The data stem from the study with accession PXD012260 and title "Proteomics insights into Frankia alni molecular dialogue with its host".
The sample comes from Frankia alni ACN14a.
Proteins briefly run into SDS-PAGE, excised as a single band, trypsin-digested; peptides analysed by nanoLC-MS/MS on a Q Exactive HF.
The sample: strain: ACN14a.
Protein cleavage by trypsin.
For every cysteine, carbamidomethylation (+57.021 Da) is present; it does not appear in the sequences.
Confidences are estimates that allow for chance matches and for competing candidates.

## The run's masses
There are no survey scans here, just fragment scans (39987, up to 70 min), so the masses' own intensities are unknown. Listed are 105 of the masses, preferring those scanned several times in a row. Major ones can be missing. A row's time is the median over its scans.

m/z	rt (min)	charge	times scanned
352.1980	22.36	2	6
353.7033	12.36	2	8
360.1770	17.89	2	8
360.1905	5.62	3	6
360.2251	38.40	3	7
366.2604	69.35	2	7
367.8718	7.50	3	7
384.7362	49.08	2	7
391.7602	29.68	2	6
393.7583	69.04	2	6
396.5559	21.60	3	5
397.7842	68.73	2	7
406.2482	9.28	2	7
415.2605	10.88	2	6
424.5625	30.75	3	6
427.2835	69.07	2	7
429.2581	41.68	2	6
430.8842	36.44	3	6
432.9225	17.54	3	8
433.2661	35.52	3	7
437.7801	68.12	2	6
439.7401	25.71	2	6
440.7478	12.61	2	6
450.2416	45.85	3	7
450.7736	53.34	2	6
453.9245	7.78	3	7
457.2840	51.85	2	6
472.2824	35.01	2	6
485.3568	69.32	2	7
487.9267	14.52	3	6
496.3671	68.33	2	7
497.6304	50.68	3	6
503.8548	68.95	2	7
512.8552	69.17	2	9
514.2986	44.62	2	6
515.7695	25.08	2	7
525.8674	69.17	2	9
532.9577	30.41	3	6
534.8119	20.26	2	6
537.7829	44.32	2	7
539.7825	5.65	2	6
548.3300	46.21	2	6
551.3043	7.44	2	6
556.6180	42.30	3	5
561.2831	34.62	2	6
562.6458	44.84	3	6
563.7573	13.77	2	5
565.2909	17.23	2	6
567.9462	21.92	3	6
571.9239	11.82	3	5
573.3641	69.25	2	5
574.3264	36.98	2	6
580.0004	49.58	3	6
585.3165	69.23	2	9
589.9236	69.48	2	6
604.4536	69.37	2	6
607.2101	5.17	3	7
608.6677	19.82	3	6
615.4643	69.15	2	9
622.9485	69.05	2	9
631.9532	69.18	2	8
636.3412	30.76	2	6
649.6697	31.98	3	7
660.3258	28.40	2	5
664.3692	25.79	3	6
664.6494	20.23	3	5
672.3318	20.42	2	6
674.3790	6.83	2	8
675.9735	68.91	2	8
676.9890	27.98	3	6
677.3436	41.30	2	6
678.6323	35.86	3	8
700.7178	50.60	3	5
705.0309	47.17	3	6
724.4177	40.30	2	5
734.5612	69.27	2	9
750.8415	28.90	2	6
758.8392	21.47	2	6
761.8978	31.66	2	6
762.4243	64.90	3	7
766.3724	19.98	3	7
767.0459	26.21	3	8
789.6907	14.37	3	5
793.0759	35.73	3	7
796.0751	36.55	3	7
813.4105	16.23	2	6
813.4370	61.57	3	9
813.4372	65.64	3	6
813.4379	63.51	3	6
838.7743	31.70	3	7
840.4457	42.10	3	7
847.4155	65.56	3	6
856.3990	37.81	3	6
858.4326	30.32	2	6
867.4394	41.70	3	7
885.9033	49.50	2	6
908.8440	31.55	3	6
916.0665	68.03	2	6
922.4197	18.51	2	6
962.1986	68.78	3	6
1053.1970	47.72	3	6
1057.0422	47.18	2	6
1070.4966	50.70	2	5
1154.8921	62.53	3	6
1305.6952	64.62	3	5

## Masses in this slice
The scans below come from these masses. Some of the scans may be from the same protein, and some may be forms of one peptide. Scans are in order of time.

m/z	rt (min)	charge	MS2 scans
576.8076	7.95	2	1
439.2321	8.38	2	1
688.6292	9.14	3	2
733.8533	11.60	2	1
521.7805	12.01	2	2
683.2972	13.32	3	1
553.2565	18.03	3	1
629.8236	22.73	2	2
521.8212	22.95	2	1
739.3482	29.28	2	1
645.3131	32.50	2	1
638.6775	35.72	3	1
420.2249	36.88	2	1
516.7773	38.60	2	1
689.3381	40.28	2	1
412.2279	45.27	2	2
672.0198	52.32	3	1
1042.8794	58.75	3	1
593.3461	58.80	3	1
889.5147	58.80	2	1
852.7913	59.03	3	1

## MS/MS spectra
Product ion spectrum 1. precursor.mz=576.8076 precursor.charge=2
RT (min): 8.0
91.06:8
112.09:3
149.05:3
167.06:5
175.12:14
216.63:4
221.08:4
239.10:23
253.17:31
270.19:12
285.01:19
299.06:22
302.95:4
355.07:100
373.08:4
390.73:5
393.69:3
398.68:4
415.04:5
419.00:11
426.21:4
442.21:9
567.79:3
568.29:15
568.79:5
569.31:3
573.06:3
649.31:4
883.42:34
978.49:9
ID: LRPHGGTAMGR, more likely than not
Assignments:
imm. R-NH3 112.09
y1+ 175.12
b2-NH3+ 253.17
b2+ 270.19
y8++ 393.69
y9++ 442.21
y7+ 649.31
y9+ 883.42
b10+ 978.49

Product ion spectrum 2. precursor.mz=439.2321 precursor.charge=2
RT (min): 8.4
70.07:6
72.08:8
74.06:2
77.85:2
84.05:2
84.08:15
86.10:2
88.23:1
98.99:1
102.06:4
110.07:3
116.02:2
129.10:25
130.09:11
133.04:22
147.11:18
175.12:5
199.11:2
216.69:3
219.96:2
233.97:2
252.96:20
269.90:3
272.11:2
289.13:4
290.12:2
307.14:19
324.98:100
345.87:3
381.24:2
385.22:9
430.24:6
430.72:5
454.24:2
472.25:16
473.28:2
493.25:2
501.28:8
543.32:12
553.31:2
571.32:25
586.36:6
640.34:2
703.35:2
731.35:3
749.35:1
ID: RIDSVCK, almost certain
Assignments:
imm. V 72.08
imm. K-NH3 84.08
imm. L/I 86.10
y1-H2O+ 129.10
y1-NH3+ 130.09
imm. C(cam) 133.04
y1+ 147.11
y2-H2O+ 289.13
y2-NH3+ 290.12
y2+ 307.14
b3+ 385.22
p-NH3++ 430.72
b4-H2O+ 454.24
b4+ 472.25
y4+ 493.25
a5+ 543.32
b5-H2O+ 553.31
b5+ 571.32
a6+ 703.35
b6+ 731.35

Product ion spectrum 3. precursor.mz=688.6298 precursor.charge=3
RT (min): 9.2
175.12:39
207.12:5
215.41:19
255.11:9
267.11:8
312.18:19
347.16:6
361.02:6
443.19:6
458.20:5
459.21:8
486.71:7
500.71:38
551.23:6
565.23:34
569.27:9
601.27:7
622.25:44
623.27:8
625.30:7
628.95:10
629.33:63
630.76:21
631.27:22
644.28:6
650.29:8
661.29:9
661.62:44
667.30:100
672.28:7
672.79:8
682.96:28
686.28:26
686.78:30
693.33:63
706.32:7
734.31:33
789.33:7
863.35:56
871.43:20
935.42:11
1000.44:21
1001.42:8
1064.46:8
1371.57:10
ID: DRDAFEEHENQPHM[Oxidation]HR, almost certain
Assignments:
y1+ 175.12
b2-NH3+ 255.11
int EH 267.11
y2+ 312.18
y5++ 347.16
b4+ 458.20
y3+ 459.21
b8++ 500.71
b9++ 565.23
y9++ 601.27
b10++ 622.25
y5-CH4SO+ 629.33
y15+++ 650.29
p-CH4SO+++ 667.30
p-NH3+++ 682.96
b11++ 686.28
b11++ iso1 686.78
y5+ 693.33
b6+ 734.31
b7+ 863.35
y7-CH4SO+ 871.43
y7+ 935.42
y8+ 1064.46
b11+ 1371.57

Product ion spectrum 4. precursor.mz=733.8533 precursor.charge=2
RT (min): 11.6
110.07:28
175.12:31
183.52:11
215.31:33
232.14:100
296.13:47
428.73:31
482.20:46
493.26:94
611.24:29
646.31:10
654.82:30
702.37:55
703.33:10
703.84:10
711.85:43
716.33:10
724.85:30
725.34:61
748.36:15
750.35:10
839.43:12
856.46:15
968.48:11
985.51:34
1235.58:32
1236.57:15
ID: TGHADEPERLEGR, almost certain
Assignments:
imm. H 110.07
y1+ 175.12
y2+ 232.14
b3+ 296.13
y7++ 428.73
b5+ 482.20
y8++ 493.26
b6+ 611.24
y11-NH3++ 646.31
y11++ 654.82
p-H2O++ 724.85
p-NH3++ 725.34
y7-NH3+ 839.43
y7+ 856.46
y8-NH3+ 968.48
y8+ 985.51

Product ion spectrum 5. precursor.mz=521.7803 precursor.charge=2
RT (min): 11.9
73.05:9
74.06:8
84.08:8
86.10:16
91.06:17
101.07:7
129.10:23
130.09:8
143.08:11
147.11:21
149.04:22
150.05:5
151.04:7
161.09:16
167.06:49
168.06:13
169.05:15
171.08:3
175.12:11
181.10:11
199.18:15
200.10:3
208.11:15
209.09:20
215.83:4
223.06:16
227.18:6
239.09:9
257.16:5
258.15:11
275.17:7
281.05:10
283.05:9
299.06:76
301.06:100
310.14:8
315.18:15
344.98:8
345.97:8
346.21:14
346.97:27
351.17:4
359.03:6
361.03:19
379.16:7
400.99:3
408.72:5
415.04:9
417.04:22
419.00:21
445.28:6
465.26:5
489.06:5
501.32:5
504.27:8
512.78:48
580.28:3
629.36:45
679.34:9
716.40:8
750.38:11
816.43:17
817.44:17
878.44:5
ID: QPTSPSVAQK, almost certain
Assignments:
imm. T 74.06
imm. K-NH3 84.08
a1+ 101.07
y1-H2O+ 129.10
y1-NH3+ 130.09
y1+ 147.11
b2-H2O+ 208.11
b2-NH3+ 209.09
y2-H2O+ 257.16
y2-NH3+ 258.15
y2+ 275.17
b3-NH3+ 310.14
y6++ 315.18
y3+ 346.21
y4+ 445.28
p-H2O++ 512.78
b6-H2O+ 580.28
y6+ 629.36
b7-H2O+ 679.34
y7+ 716.40
b8-H2O+ 750.38
y8+ 817.44
b9-H2O+ 878.44

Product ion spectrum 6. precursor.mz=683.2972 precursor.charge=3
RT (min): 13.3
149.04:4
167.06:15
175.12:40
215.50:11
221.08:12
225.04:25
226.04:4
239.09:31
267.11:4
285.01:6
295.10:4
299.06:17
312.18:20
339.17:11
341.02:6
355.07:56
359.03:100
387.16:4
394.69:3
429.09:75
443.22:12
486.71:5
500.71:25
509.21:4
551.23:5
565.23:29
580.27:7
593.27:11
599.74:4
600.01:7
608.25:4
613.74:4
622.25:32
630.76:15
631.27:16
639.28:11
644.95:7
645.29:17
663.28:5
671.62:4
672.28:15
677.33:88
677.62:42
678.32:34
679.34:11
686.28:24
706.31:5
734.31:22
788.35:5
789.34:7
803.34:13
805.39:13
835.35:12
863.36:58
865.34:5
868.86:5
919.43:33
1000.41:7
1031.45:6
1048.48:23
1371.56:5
Compared with scan 3, this peptide measures about 16.00 Da lighter. Recurring here: scan 3's b7+, b8++, b9++, b10++, b11+, b11++, y1+ and y2+. Shifted by that mass, divided by the ion's charge: that scan's y3+ to 443.22, y5+ to 677.33, y5++ to 339.17, y7+ to 919.43, y8+ to 1048.48.
ID: DRDAFEEHENQPHMHR, almost certain
Assignments:
y1+ 175.12
int EH 267.11
y2+ 312.18
y5++ 339.17
b3+ 387.16
y6-NH3++ 394.69
y3+ 443.22
b8++ 500.71
int HENQ 509.21
b9++ 565.23
y4+ 580.27
y9++ 593.27
b10-NH3++ 613.74
b10++ 622.25
y5+ 677.33
p-NH3+++ 677.62
b11++ 686.28
b6+ 734.31
y6-NH3+ 788.35
b13++ 803.34
y6+ 805.39
b7+ 863.36
b14++ 868.86
y7+ 919.43
b8+ 1000.41
y8-NH3+ 1031.45
y8+ 1048.48
b11+ 1371.56

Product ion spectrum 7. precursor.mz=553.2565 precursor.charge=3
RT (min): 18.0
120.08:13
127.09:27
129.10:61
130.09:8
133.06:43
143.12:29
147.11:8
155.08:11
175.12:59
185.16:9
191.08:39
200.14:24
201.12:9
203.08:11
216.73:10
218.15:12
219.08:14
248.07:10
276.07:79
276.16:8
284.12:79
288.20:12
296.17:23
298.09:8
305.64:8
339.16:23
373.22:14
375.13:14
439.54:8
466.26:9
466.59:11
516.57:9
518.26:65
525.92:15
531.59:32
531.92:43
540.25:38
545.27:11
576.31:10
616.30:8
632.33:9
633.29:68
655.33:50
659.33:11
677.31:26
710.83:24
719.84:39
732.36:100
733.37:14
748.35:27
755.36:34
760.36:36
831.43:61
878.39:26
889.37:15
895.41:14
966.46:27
ID: no reliable match

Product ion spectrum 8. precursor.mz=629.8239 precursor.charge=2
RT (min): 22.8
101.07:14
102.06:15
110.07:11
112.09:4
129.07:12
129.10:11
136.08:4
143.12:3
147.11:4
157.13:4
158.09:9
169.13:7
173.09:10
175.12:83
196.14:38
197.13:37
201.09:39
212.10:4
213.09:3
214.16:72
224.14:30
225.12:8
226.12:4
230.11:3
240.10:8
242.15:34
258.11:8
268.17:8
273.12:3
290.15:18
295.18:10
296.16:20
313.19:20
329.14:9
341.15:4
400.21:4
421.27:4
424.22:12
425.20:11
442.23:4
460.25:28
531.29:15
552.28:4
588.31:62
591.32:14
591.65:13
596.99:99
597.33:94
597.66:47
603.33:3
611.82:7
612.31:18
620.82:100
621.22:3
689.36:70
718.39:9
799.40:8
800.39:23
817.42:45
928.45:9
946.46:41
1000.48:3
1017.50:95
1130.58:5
ID: QLAEQTGAGIDR, almost certain
Assignments:
a1+ 101.07
imm. E 102.06
imm. R-NH3 112.09
int GA 129.07
y1-NH3+ 158.09
int AE-CO 173.09
y1+ 175.12
int AE 201.09
int QT-H2O 212.10
a2+ 214.16
b2-H2O+ 224.14
b2-NH3+ 225.12
int QT 230.11
int EQ-H2O 240.10
b2+ 242.15
int EQ 258.11
y2-NH3+ 273.12
y2+ 290.15
b3-H2O+ 295.18
b3-NH3+ 296.16
b3+ 313.19
int AEQ 329.14
y8-H2O++ 400.21
b4-H2O+ 424.22
b4-NH3+ 425.20
b4+ 442.23
y4+ 460.25
y5+ 531.29
b5-H2O+ 552.28
y6+ 588.31
p-H2O++ 620.82
y7+ 689.36
b8+ 799.40
y8-NH3+ 800.39
y8+ 817.42
y9-H2O+ 928.45
y9+ 946.46
y10-NH3+ 1000.48
y10+ 1017.50
y11+ 1130.58

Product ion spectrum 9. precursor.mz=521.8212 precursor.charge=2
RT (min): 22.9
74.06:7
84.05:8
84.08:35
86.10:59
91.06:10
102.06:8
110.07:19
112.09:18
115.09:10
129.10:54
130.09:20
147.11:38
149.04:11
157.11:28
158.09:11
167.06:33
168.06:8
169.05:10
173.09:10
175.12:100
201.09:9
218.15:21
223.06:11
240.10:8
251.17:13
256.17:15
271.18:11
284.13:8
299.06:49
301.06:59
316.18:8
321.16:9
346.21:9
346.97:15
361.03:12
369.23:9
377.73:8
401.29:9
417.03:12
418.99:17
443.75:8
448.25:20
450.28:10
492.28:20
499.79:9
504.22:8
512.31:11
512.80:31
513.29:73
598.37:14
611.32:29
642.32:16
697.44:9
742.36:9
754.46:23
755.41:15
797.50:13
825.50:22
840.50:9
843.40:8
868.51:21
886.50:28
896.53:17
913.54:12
ID: RALLSGVGAAK, almost certain
Assignments:
imm. K-NH3 84.08
imm. L/I 86.10
imm. R-NH3 112.09
y1-H2O+ 129.10
y1-NH3+ 130.09
y1+ 147.11
y2+ 218.15
b5++ 271.18
y4+ 346.21
b8++ 377.73
b6+ 598.37
b7+ 697.44
b8+ 754.46
a9+ 797.50
b9+ 825.50
b10+ 896.53
Likely also present: EATMYSSVR, charge 2, m/z 522.25; its peaks: y1+ 175.12, b2+ 201.09, y4+ 448.25, y5+ 611.32, y6+ 742.36, y7+ 843.40

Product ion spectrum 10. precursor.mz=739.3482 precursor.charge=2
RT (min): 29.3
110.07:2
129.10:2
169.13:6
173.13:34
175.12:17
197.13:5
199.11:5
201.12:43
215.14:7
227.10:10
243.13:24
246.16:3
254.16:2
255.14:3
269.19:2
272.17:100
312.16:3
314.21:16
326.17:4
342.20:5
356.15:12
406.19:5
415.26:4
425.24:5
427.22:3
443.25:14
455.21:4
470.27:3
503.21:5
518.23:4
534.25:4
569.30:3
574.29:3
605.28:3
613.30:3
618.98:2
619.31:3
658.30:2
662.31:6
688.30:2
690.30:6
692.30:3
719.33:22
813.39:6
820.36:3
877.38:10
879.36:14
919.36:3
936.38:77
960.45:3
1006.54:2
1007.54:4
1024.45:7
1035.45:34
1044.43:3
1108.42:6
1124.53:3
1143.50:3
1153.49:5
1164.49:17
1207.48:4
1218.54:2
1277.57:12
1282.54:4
ID: TVLEVGCGGAQCAR, almost certain
Assignments:
a2+ 173.13
y1+ 175.12
b2+ 201.12
int LE-CO 215.14
int LE 243.13
y2+ 246.16
b3+ 314.21
int VLE 342.20
y3+ 406.19
a4+ 415.26
b4-H2O+ 425.24
b4+ 443.25
y10++ 518.23
y4+ 534.25
y5+ 605.28
y6+ 662.31
y7+ 719.33
y8+ 879.36
y9-NH3+ 919.36
y9+ 936.38
y10+ 1035.45
y11+ 1164.49
y12+ 1277.57
Likely also present: VPEEFGGAGM[Oxidation]TDPR, charge 2, m/z 739.83; its peaks: b2+ 197.13, y2+ 272.17, b3+ 326.17, b4+ 455.21, y6+ 692.30, y8+ 820.36, y9+ 877.38, y10+ 1024.45, y11+ 1153.49, y12+ 1282.54

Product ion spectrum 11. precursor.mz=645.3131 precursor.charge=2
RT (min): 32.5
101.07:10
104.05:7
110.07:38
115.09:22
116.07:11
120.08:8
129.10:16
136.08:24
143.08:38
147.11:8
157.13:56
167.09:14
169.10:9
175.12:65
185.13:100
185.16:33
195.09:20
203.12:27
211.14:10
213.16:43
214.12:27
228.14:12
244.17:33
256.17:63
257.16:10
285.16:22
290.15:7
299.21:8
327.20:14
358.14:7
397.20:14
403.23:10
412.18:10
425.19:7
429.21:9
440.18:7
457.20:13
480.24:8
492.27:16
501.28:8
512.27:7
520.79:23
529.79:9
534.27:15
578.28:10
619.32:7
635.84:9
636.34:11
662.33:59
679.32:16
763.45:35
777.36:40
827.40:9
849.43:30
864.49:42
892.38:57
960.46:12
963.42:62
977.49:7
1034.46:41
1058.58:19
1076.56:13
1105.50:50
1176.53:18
ID: IAAAADDGAMLDR, almost certain
Assignments:
imm. M 104.05
int AA-CO 115.09
int AA 143.08
a2+ 157.13
y1+ 175.12
b2+ 185.13
int AAA 214.12
b3+ 256.17
int AAAA 285.16
y2+ 290.15
a4+ 299.21
b4+ 327.20
y3+ 403.23
y4+ 534.27
y6+ 662.33
y7+ 777.36
y8+ 892.38
y9+ 963.42
y10+ 1034.46
y11+ 1105.50
y12+ 1176.53
Likely also present: IVVQGITGSEGTK, charge 2, m/z 644.86; its peaks: y1+ 147.11, b2+ 213.16, y6+ 578.28, y7+ 679.32, y9+ 849.43, y10+ 977.49, y11+ 1076.56

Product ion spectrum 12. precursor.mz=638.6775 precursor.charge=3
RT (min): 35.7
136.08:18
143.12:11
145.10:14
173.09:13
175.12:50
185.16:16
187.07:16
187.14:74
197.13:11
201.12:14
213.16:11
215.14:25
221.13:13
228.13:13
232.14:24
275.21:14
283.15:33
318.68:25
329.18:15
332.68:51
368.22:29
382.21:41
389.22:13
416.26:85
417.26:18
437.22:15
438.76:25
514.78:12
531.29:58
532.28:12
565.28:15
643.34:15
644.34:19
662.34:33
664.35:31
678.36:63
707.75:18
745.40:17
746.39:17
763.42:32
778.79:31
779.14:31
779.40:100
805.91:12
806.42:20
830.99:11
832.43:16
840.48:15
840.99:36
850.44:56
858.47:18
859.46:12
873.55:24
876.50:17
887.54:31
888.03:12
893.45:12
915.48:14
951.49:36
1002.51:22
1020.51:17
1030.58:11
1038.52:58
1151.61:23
ID: NKGHQVVLSTATFDGALR, almost certain
Assignments:
int TA-CO 145.10
int TA 173.09
y1+ 175.12
int VL-CO 185.16
int LS 201.12
int VL 213.16
int QV 228.13
b5++ 283.15
b6++ 332.68
b7++ 382.21
y4+ 416.26
b4+ 437.22
b8++ 438.76
y5+ 531.29
b5+ 565.28
b6+ 664.35
y6+ 678.36
b7-NH3+ 746.39
b7+ 763.42
y7+ 779.40
y8-H2O+ 832.43
y8+ 850.44
y9+ 951.49
y10-H2O+ 1020.51
y10+ 1038.52
y11+ 1151.61

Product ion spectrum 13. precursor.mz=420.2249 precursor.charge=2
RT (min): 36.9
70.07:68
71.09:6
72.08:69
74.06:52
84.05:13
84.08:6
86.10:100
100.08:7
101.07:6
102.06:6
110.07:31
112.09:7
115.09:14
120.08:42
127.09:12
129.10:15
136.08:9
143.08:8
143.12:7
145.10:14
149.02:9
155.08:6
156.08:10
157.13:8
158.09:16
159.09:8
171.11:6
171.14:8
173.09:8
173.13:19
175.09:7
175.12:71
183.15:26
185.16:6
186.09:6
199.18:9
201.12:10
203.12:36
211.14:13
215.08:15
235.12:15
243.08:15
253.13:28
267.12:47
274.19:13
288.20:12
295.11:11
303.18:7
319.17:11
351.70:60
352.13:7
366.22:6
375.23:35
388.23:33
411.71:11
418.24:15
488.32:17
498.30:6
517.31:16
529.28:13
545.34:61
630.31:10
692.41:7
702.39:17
ID: M[Oxidation]FGLTVR, almost certain
Assignments:
imm. V 72.08
imm. T 74.06
imm. L/I 86.10
imm. R-NH3 112.09
imm. F 120.08
int GL-CO 143.12
y1-NH3+ 158.09
int GL 171.11
int TV-CO 173.13
y1+ 175.12
int TV 201.12
a2+ 267.12
y2+ 274.19
b2+ 295.11
b3+ 352.13
y3+ 375.23
p-CH4SO++ 388.23
p-NH3++ 411.71
y4+ 488.32
y5+ 545.34
y6+ 692.41

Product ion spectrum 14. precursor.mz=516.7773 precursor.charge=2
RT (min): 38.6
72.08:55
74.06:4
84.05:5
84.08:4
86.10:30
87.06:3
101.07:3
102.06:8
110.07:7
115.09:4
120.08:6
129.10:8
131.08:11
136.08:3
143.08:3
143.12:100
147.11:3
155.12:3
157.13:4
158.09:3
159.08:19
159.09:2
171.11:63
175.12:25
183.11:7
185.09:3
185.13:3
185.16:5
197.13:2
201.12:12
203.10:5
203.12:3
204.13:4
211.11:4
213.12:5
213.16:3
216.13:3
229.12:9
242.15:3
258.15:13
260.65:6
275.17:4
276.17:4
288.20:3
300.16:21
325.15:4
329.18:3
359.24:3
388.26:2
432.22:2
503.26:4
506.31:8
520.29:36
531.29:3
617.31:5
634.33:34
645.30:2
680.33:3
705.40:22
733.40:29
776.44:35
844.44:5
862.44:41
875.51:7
ID: AVEVNPFTR, almost certain
Assignments:
imm. V 72.08
imm. T 74.06
imm. E-H2O 84.05
imm. N 87.06
imm. E 102.06
imm. F 120.08
a2+ 143.12
y1-NH3+ 158.09
b2+ 171.11
y1+ 175.12
int VE-CO 201.12
int VE-H2O 211.11
int VE 229.12
y4++ 260.65
y2+ 276.17
b3+ 300.16
y4-NH3+ 503.26
y4+ 520.29
y5+ 634.33
y6+ 733.40
y7-H2O+ 844.44
y7+ 862.44
Likely also present: SAVAAQFALR, charge 2, m/z 517.29; its peaks: b2+ 159.08, b3+ 258.15, y2+ 288.20, b4+ 329.18, y3+ 359.24, y4+ 506.31, y6+ 705.40, y7+ 776.44, y8+ 875.51

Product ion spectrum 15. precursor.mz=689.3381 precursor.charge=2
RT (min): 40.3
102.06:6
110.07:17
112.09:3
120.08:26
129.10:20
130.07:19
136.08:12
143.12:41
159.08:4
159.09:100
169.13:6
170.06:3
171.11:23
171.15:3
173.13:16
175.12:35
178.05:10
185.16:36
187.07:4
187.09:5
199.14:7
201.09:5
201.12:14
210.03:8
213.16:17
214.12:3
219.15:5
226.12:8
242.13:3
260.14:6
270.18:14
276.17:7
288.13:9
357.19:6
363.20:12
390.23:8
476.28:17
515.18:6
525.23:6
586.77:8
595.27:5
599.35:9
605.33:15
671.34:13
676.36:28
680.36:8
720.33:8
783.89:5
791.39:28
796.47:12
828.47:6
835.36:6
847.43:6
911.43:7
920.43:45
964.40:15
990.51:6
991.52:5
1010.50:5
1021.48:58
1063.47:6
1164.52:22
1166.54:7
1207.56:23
ID: AVWTEDAELSTR, almost certain
Assignments:
imm. E 102.06
imm. R-NH3 112.09
a2+ 143.12
imm. W 159.09
b2+ 171.11
int LS-CO 173.13
y1+ 175.12
int DA 187.07
int AE 201.09
int LS 201.12
int WT-CO 260.14
y2+ 276.17
int WT 288.13
b3+ 357.19
y3+ 363.20
y4+ 476.28
y5+ 605.33
y6+ 676.36
y7+ 791.39
y8+ 920.43
y9+ 1021.48
y10+ 1207.56
Likely also present: IVTVEDEEWTR, charge 2, m/z 688.84; its peaks: b2+ 213.16, y5+ 720.33, y6+ 835.36, y7+ 964.40, y8+ 1063.47, y9+ 1164.52

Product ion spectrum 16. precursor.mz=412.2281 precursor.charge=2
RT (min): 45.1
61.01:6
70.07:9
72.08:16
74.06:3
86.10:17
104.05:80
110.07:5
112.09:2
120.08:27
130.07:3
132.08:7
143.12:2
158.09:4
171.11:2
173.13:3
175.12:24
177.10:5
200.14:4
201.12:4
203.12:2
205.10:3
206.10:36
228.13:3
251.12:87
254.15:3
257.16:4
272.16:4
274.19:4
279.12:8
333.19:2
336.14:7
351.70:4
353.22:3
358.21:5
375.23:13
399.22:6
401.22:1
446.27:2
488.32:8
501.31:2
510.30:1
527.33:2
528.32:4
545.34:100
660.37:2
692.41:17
Against scan 13, the neutral mass is about 15.99 Da lighter. The peaks in common include scan 13's y1+, y2+, y3+, y4+, y5+ and y6+. Shifted by that mass: that scan's b2+ to 279.12, b3+ to 336.14.
ID: MFGLTVR, almost certain
Assignments:
imm. V 72.08
imm. T 74.06
imm. L/I 86.10
imm. M 104.05
imm. R-NH3 112.09
imm. F 120.08
int GL-CO 143.12
y1-NH3+ 158.09
int GL 171.11
int TV-CO 173.13
y1+ 175.12
int FG-CO 177.10
int TV 201.12
int FG 205.10
a2+ 251.12
int GLT-H2O 254.15
y2-NH3+ 257.16
int GLT 272.16
y2+ 274.19
b2+ 279.12
b3+ 336.14
y3-NH3+ 358.21
y3+ 375.23
y4+ 488.32
y5-H2O+ 527.33
y5+ 545.34
y6+ 692.41

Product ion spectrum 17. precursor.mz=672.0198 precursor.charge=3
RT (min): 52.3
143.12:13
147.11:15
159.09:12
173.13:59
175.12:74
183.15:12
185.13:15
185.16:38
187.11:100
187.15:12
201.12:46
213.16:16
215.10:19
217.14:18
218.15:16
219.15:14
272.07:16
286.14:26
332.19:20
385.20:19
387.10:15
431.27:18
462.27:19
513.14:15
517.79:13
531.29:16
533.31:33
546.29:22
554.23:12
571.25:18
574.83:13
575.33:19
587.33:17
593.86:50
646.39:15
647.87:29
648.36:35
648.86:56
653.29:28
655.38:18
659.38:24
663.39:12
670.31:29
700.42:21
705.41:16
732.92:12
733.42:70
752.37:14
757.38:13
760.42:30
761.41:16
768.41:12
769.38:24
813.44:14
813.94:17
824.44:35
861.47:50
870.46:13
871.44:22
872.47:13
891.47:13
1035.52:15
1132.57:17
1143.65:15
ID: QENAQVVLGDVTTIDVNAK, almost certain
Assignments:
y1+ 147.11
y2-NH3+ 201.12
y2+ 218.15
int LGD 286.14
y3+ 332.19
y4+ 431.27
y5+ 546.29
b5-NH3+ 554.23
b5+ 571.25
b6-NH3+ 653.29
y6+ 659.38
b6+ 670.31
b7-NH3+ 752.37
y7+ 760.42
b7+ 769.38
y16-NH3++ 813.44
y16-NH3++ iso1 813.94
y8+ 861.47
y17-NH3++ 870.46
y11+ 1132.57

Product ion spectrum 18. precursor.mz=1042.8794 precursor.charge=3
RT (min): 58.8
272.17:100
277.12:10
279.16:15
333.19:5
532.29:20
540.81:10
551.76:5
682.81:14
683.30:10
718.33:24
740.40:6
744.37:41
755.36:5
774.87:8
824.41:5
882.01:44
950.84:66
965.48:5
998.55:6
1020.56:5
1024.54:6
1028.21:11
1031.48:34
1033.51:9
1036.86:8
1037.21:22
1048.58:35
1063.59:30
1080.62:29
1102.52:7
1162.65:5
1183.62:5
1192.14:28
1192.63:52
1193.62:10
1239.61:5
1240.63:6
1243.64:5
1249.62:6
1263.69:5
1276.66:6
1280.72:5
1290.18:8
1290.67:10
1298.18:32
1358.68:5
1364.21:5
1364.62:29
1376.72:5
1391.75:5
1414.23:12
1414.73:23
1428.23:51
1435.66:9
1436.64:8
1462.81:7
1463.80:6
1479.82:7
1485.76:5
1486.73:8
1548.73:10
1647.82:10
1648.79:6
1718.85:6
ID: FEVRPDTADAFDALVAQTVPLIAEREPR, almost certain
Assignments:
y2+ 272.17
b2+ 277.12
y4++ 279.16
b4+ 532.29
y9++ 540.81
b10++ 551.76
b12++ 682.81
b13++ 718.33
b6+ 744.37
b14++ 774.87
b15++ 824.41
y16++ 882.01
y26+++ 950.84
b18-H2O++ 965.48
b9+ 1031.48
p-H2O+++ 1036.86
p-NH3+++ 1037.21
y19++ 1048.58
y9-NH3+ 1063.59
y9+ 1080.62
b10+ 1102.52
y10-NH3+ 1162.65
y22-NH3++ 1183.62
y22++ 1192.14
y23-H2O++ 1240.63
y11-NH3+ 1263.69
b24-H2O++ 1276.66
y24++ 1298.18
b12+ 1364.62
y12-NH3+ 1391.75
b26++ 1428.23
b13+ 1435.66
y13-NH3+ 1462.81
y13+ 1479.82
b14+ 1548.73
b15+ 1647.82
b16+ 1718.85

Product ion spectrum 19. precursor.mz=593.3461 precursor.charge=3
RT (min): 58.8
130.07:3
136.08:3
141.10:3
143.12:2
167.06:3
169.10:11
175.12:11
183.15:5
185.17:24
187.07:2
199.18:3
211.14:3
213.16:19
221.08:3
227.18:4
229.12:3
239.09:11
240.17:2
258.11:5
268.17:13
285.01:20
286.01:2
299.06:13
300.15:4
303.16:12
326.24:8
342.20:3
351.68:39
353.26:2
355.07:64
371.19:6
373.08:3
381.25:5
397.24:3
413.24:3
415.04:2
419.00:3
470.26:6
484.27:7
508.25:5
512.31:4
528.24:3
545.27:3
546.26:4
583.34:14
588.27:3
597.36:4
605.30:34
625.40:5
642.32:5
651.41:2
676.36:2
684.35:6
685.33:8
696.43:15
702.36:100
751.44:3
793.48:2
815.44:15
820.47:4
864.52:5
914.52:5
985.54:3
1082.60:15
ID: VILLDAAPAVLPPFGER, almost certain
Assignments:
int AP-CO 141.10
int AP 169.10
y1+ 175.12
int LP-CO 183.15
a2+ 185.17
int DA 187.07
int IL-CO 199.18
int LP 211.14
b2+ 213.16
int IL 227.18
int LD 229.12
int DAA 258.11
int PAV 268.17
int LDA 300.15
y5++ 303.16
b3+ 326.24
int LLD 342.20
y6++ 351.68
int LDAA 371.19
int PAVL 381.25
int LLDA 413.24
y9-H2O++ 484.27
y4+ 508.25
int PPFGE 528.24
y5+ 605.30
b6+ 625.40
y6-H2O+ 684.35
y6-NH3+ 685.33
b7+ 696.43
y6+ 702.36
b8+ 793.48
y7+ 815.44
b9+ 864.52
y8+ 914.52
y9+ 985.54
y10+ 1082.60

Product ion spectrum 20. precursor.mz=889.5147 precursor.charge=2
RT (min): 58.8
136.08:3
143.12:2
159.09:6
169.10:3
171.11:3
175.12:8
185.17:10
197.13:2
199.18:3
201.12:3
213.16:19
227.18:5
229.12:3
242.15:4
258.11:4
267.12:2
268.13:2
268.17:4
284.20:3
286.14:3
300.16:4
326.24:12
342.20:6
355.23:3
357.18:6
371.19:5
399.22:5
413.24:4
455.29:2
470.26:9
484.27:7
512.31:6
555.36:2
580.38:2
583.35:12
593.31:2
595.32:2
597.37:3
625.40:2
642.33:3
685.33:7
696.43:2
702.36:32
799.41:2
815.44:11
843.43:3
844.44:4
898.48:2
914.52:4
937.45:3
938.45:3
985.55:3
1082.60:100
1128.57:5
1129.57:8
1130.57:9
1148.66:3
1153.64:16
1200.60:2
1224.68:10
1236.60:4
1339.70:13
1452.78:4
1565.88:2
Same neutral mass as scan 19, in a different charge state and at about the same time. Shared peaks include that scan's b6+, b7+, y1+, y6+, y7+, y8+, y9+ and y10+.
ID: VILLDAAPAVLPPFGER, almost certain
Assignments:
int AV-CO 143.12
int AP 169.10
int AV 171.11
y1+ 175.12
a2+ 185.17
int IL-CO 199.18
int LD-CO 201.12
b2+ 213.16
int IL 227.18
int LD 229.12
int DAA 258.11
int PAV 268.17
int AVL 284.20
int LDA 300.16
b3+ 326.24
int LLD 342.20
int LDAA 371.19
int LLDA 413.24
int ILLD 455.29
y9-H2O++ 484.27
b6+ 625.40
y6-NH3+ 685.33
b7+ 696.43
y6+ 702.36
y7+ 815.44
y8+ 914.52
y9+ 985.55
y10+ 1082.60
y11+ 1153.64
y12+ 1224.68
y13+ 1339.70
y14+ 1452.78
y15+ 1565.88

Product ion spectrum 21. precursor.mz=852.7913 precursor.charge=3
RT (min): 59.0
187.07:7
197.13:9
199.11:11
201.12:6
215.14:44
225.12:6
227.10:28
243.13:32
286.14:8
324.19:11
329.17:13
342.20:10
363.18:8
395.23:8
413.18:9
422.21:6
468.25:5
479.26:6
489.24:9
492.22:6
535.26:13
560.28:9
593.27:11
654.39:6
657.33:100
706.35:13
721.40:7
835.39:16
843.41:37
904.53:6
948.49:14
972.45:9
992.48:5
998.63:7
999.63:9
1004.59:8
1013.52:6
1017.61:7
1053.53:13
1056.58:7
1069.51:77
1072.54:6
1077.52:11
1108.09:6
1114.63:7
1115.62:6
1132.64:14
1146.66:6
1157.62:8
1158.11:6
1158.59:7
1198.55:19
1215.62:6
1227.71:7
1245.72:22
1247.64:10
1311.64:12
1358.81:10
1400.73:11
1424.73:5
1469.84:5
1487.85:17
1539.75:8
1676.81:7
ID: EIVAAGLILHDIIEPEWPAGQER, highly likely
Assignments:
int EP-CO 199.11
a2+ 215.14
b2-H2O+ 225.12
int EP 227.10
b2+ 243.13
b3-H2O+ 324.19
y6++ 329.17
b3+ 342.20
b4-H2O+ 395.23
int PEW 413.18
y7++ 422.21
int ILHD 479.26
y4+ 489.24
y9++ 535.26
y5+ 560.28
b7+ 654.39
y6+ 657.33
y7+ 843.41
y8+ 972.45
b10+ 1017.61
y9+ 1069.51
y20++ 1108.09
b11-H2O+ 1114.63
b11+ 1132.64
y21++ 1157.62
y10+ 1198.55
b12-H2O+ 1227.71
b12+ 1245.72
y11+ 1311.64
b13+ 1358.81
y12+ 1424.73
b14-H2O+ 1469.84
b14+ 1487.85
y13+ 1539.75
y14+ 1676.81

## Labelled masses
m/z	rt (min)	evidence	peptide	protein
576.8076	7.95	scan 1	LRPHGGTAMGR (uncertain)	VWFA domain-containing protein (Q0RIX5), if the peptide is right
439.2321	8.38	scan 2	RIDSVCK	ndh
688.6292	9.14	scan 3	DRDAFEEHENQPHM[Oxidation]HR	ABM domain-containing protein (Q0RQK8)
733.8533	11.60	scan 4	TGHADEPERLEGR	ndh
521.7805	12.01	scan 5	QPTSPSVAQK	Uncharacterized protein (Q0RTG6)
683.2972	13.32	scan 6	DRDAFEEHENQPHMHR	ABM domain-containing protein (Q0RQK8)
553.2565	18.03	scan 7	no label	-
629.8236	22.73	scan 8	QLAEQTGAGIDR	ndh
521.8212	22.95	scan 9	RALLSGVGAAK	Uncharacterized protein (Q0RTG6)
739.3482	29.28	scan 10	TVLEVGCGGAQCAR	SAM-dependent methyltransferase (Q0RSN7)
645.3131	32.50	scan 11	IAAAADDGAMLDR	VWFA domain-containing protein (Q0RIX5)
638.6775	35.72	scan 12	NKGHQVVLSTATFDGALR	Uncharacterized protein (Q0RTG6)
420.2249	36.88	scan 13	M[Oxidation]FGLTVR	ABM domain-containing protein (Q0RQK8)
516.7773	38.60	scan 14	AVEVNPFTR	VWFA domain-containing protein (Q0RIX5)
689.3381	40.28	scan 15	AVWTEDAELSTR	VWFA domain-containing protein (Q0RIX5)
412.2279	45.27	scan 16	MFGLTVR	ABM domain-containing protein (Q0RQK8)
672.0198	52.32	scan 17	QENAQVVLGDVTTIDVNAK	ndh
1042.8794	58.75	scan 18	FEVRPDTADAFDALVAQTVPLIAEREPR	ABM domain-containing protein (Q0RQK8)
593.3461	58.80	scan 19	VILLDAAPAVLPPFGER	ndh
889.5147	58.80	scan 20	VILLDAAPAVLPPFGER	ndh
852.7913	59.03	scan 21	EIVAAGLILHDIIEPEWPAGQER	SAM-dependent methyltransferase (Q0RSN7)

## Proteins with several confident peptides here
- Scans 2, 4, 8, 17, 19 and 20: 5 peptides of NADH:ubiquinone reductase (non-electrogenic) (ndh, Q0RQ99). These scans cover residues 8-20, 89-107, 221-237, 278-284 and 298-309 of its 492 residues.
- Scans 3, 6, 13, 16 and 18: 3 peptides of ABM domain-containing protein (FRAAL1510, Q0RQK8). These scans cover residues 1-35 and 59-74 of its 106 residues.
- Scans 5, 9 and 12: 3 peptides of Uncharacterized protein (FRAAL0457, Q0RTG6). These scans cover residues 142-151, 219-236 and 245-255 of its 278 residues.
- Scans 10 and 21: 2 peptides of SAM-dependent methyltransferase (FRAAL0751, Q0RSN7). These scans cover residues 104-117 and 257-279 of its 306 residues.
- Scans 11, 14 and 15: 3 peptides of VWFA domain-containing protein (FRAAL3897, Q0RIX5). These scans cover residues 277-285, 335-346 and 389-401 of its 442 residues. Scan 1 may belong here too.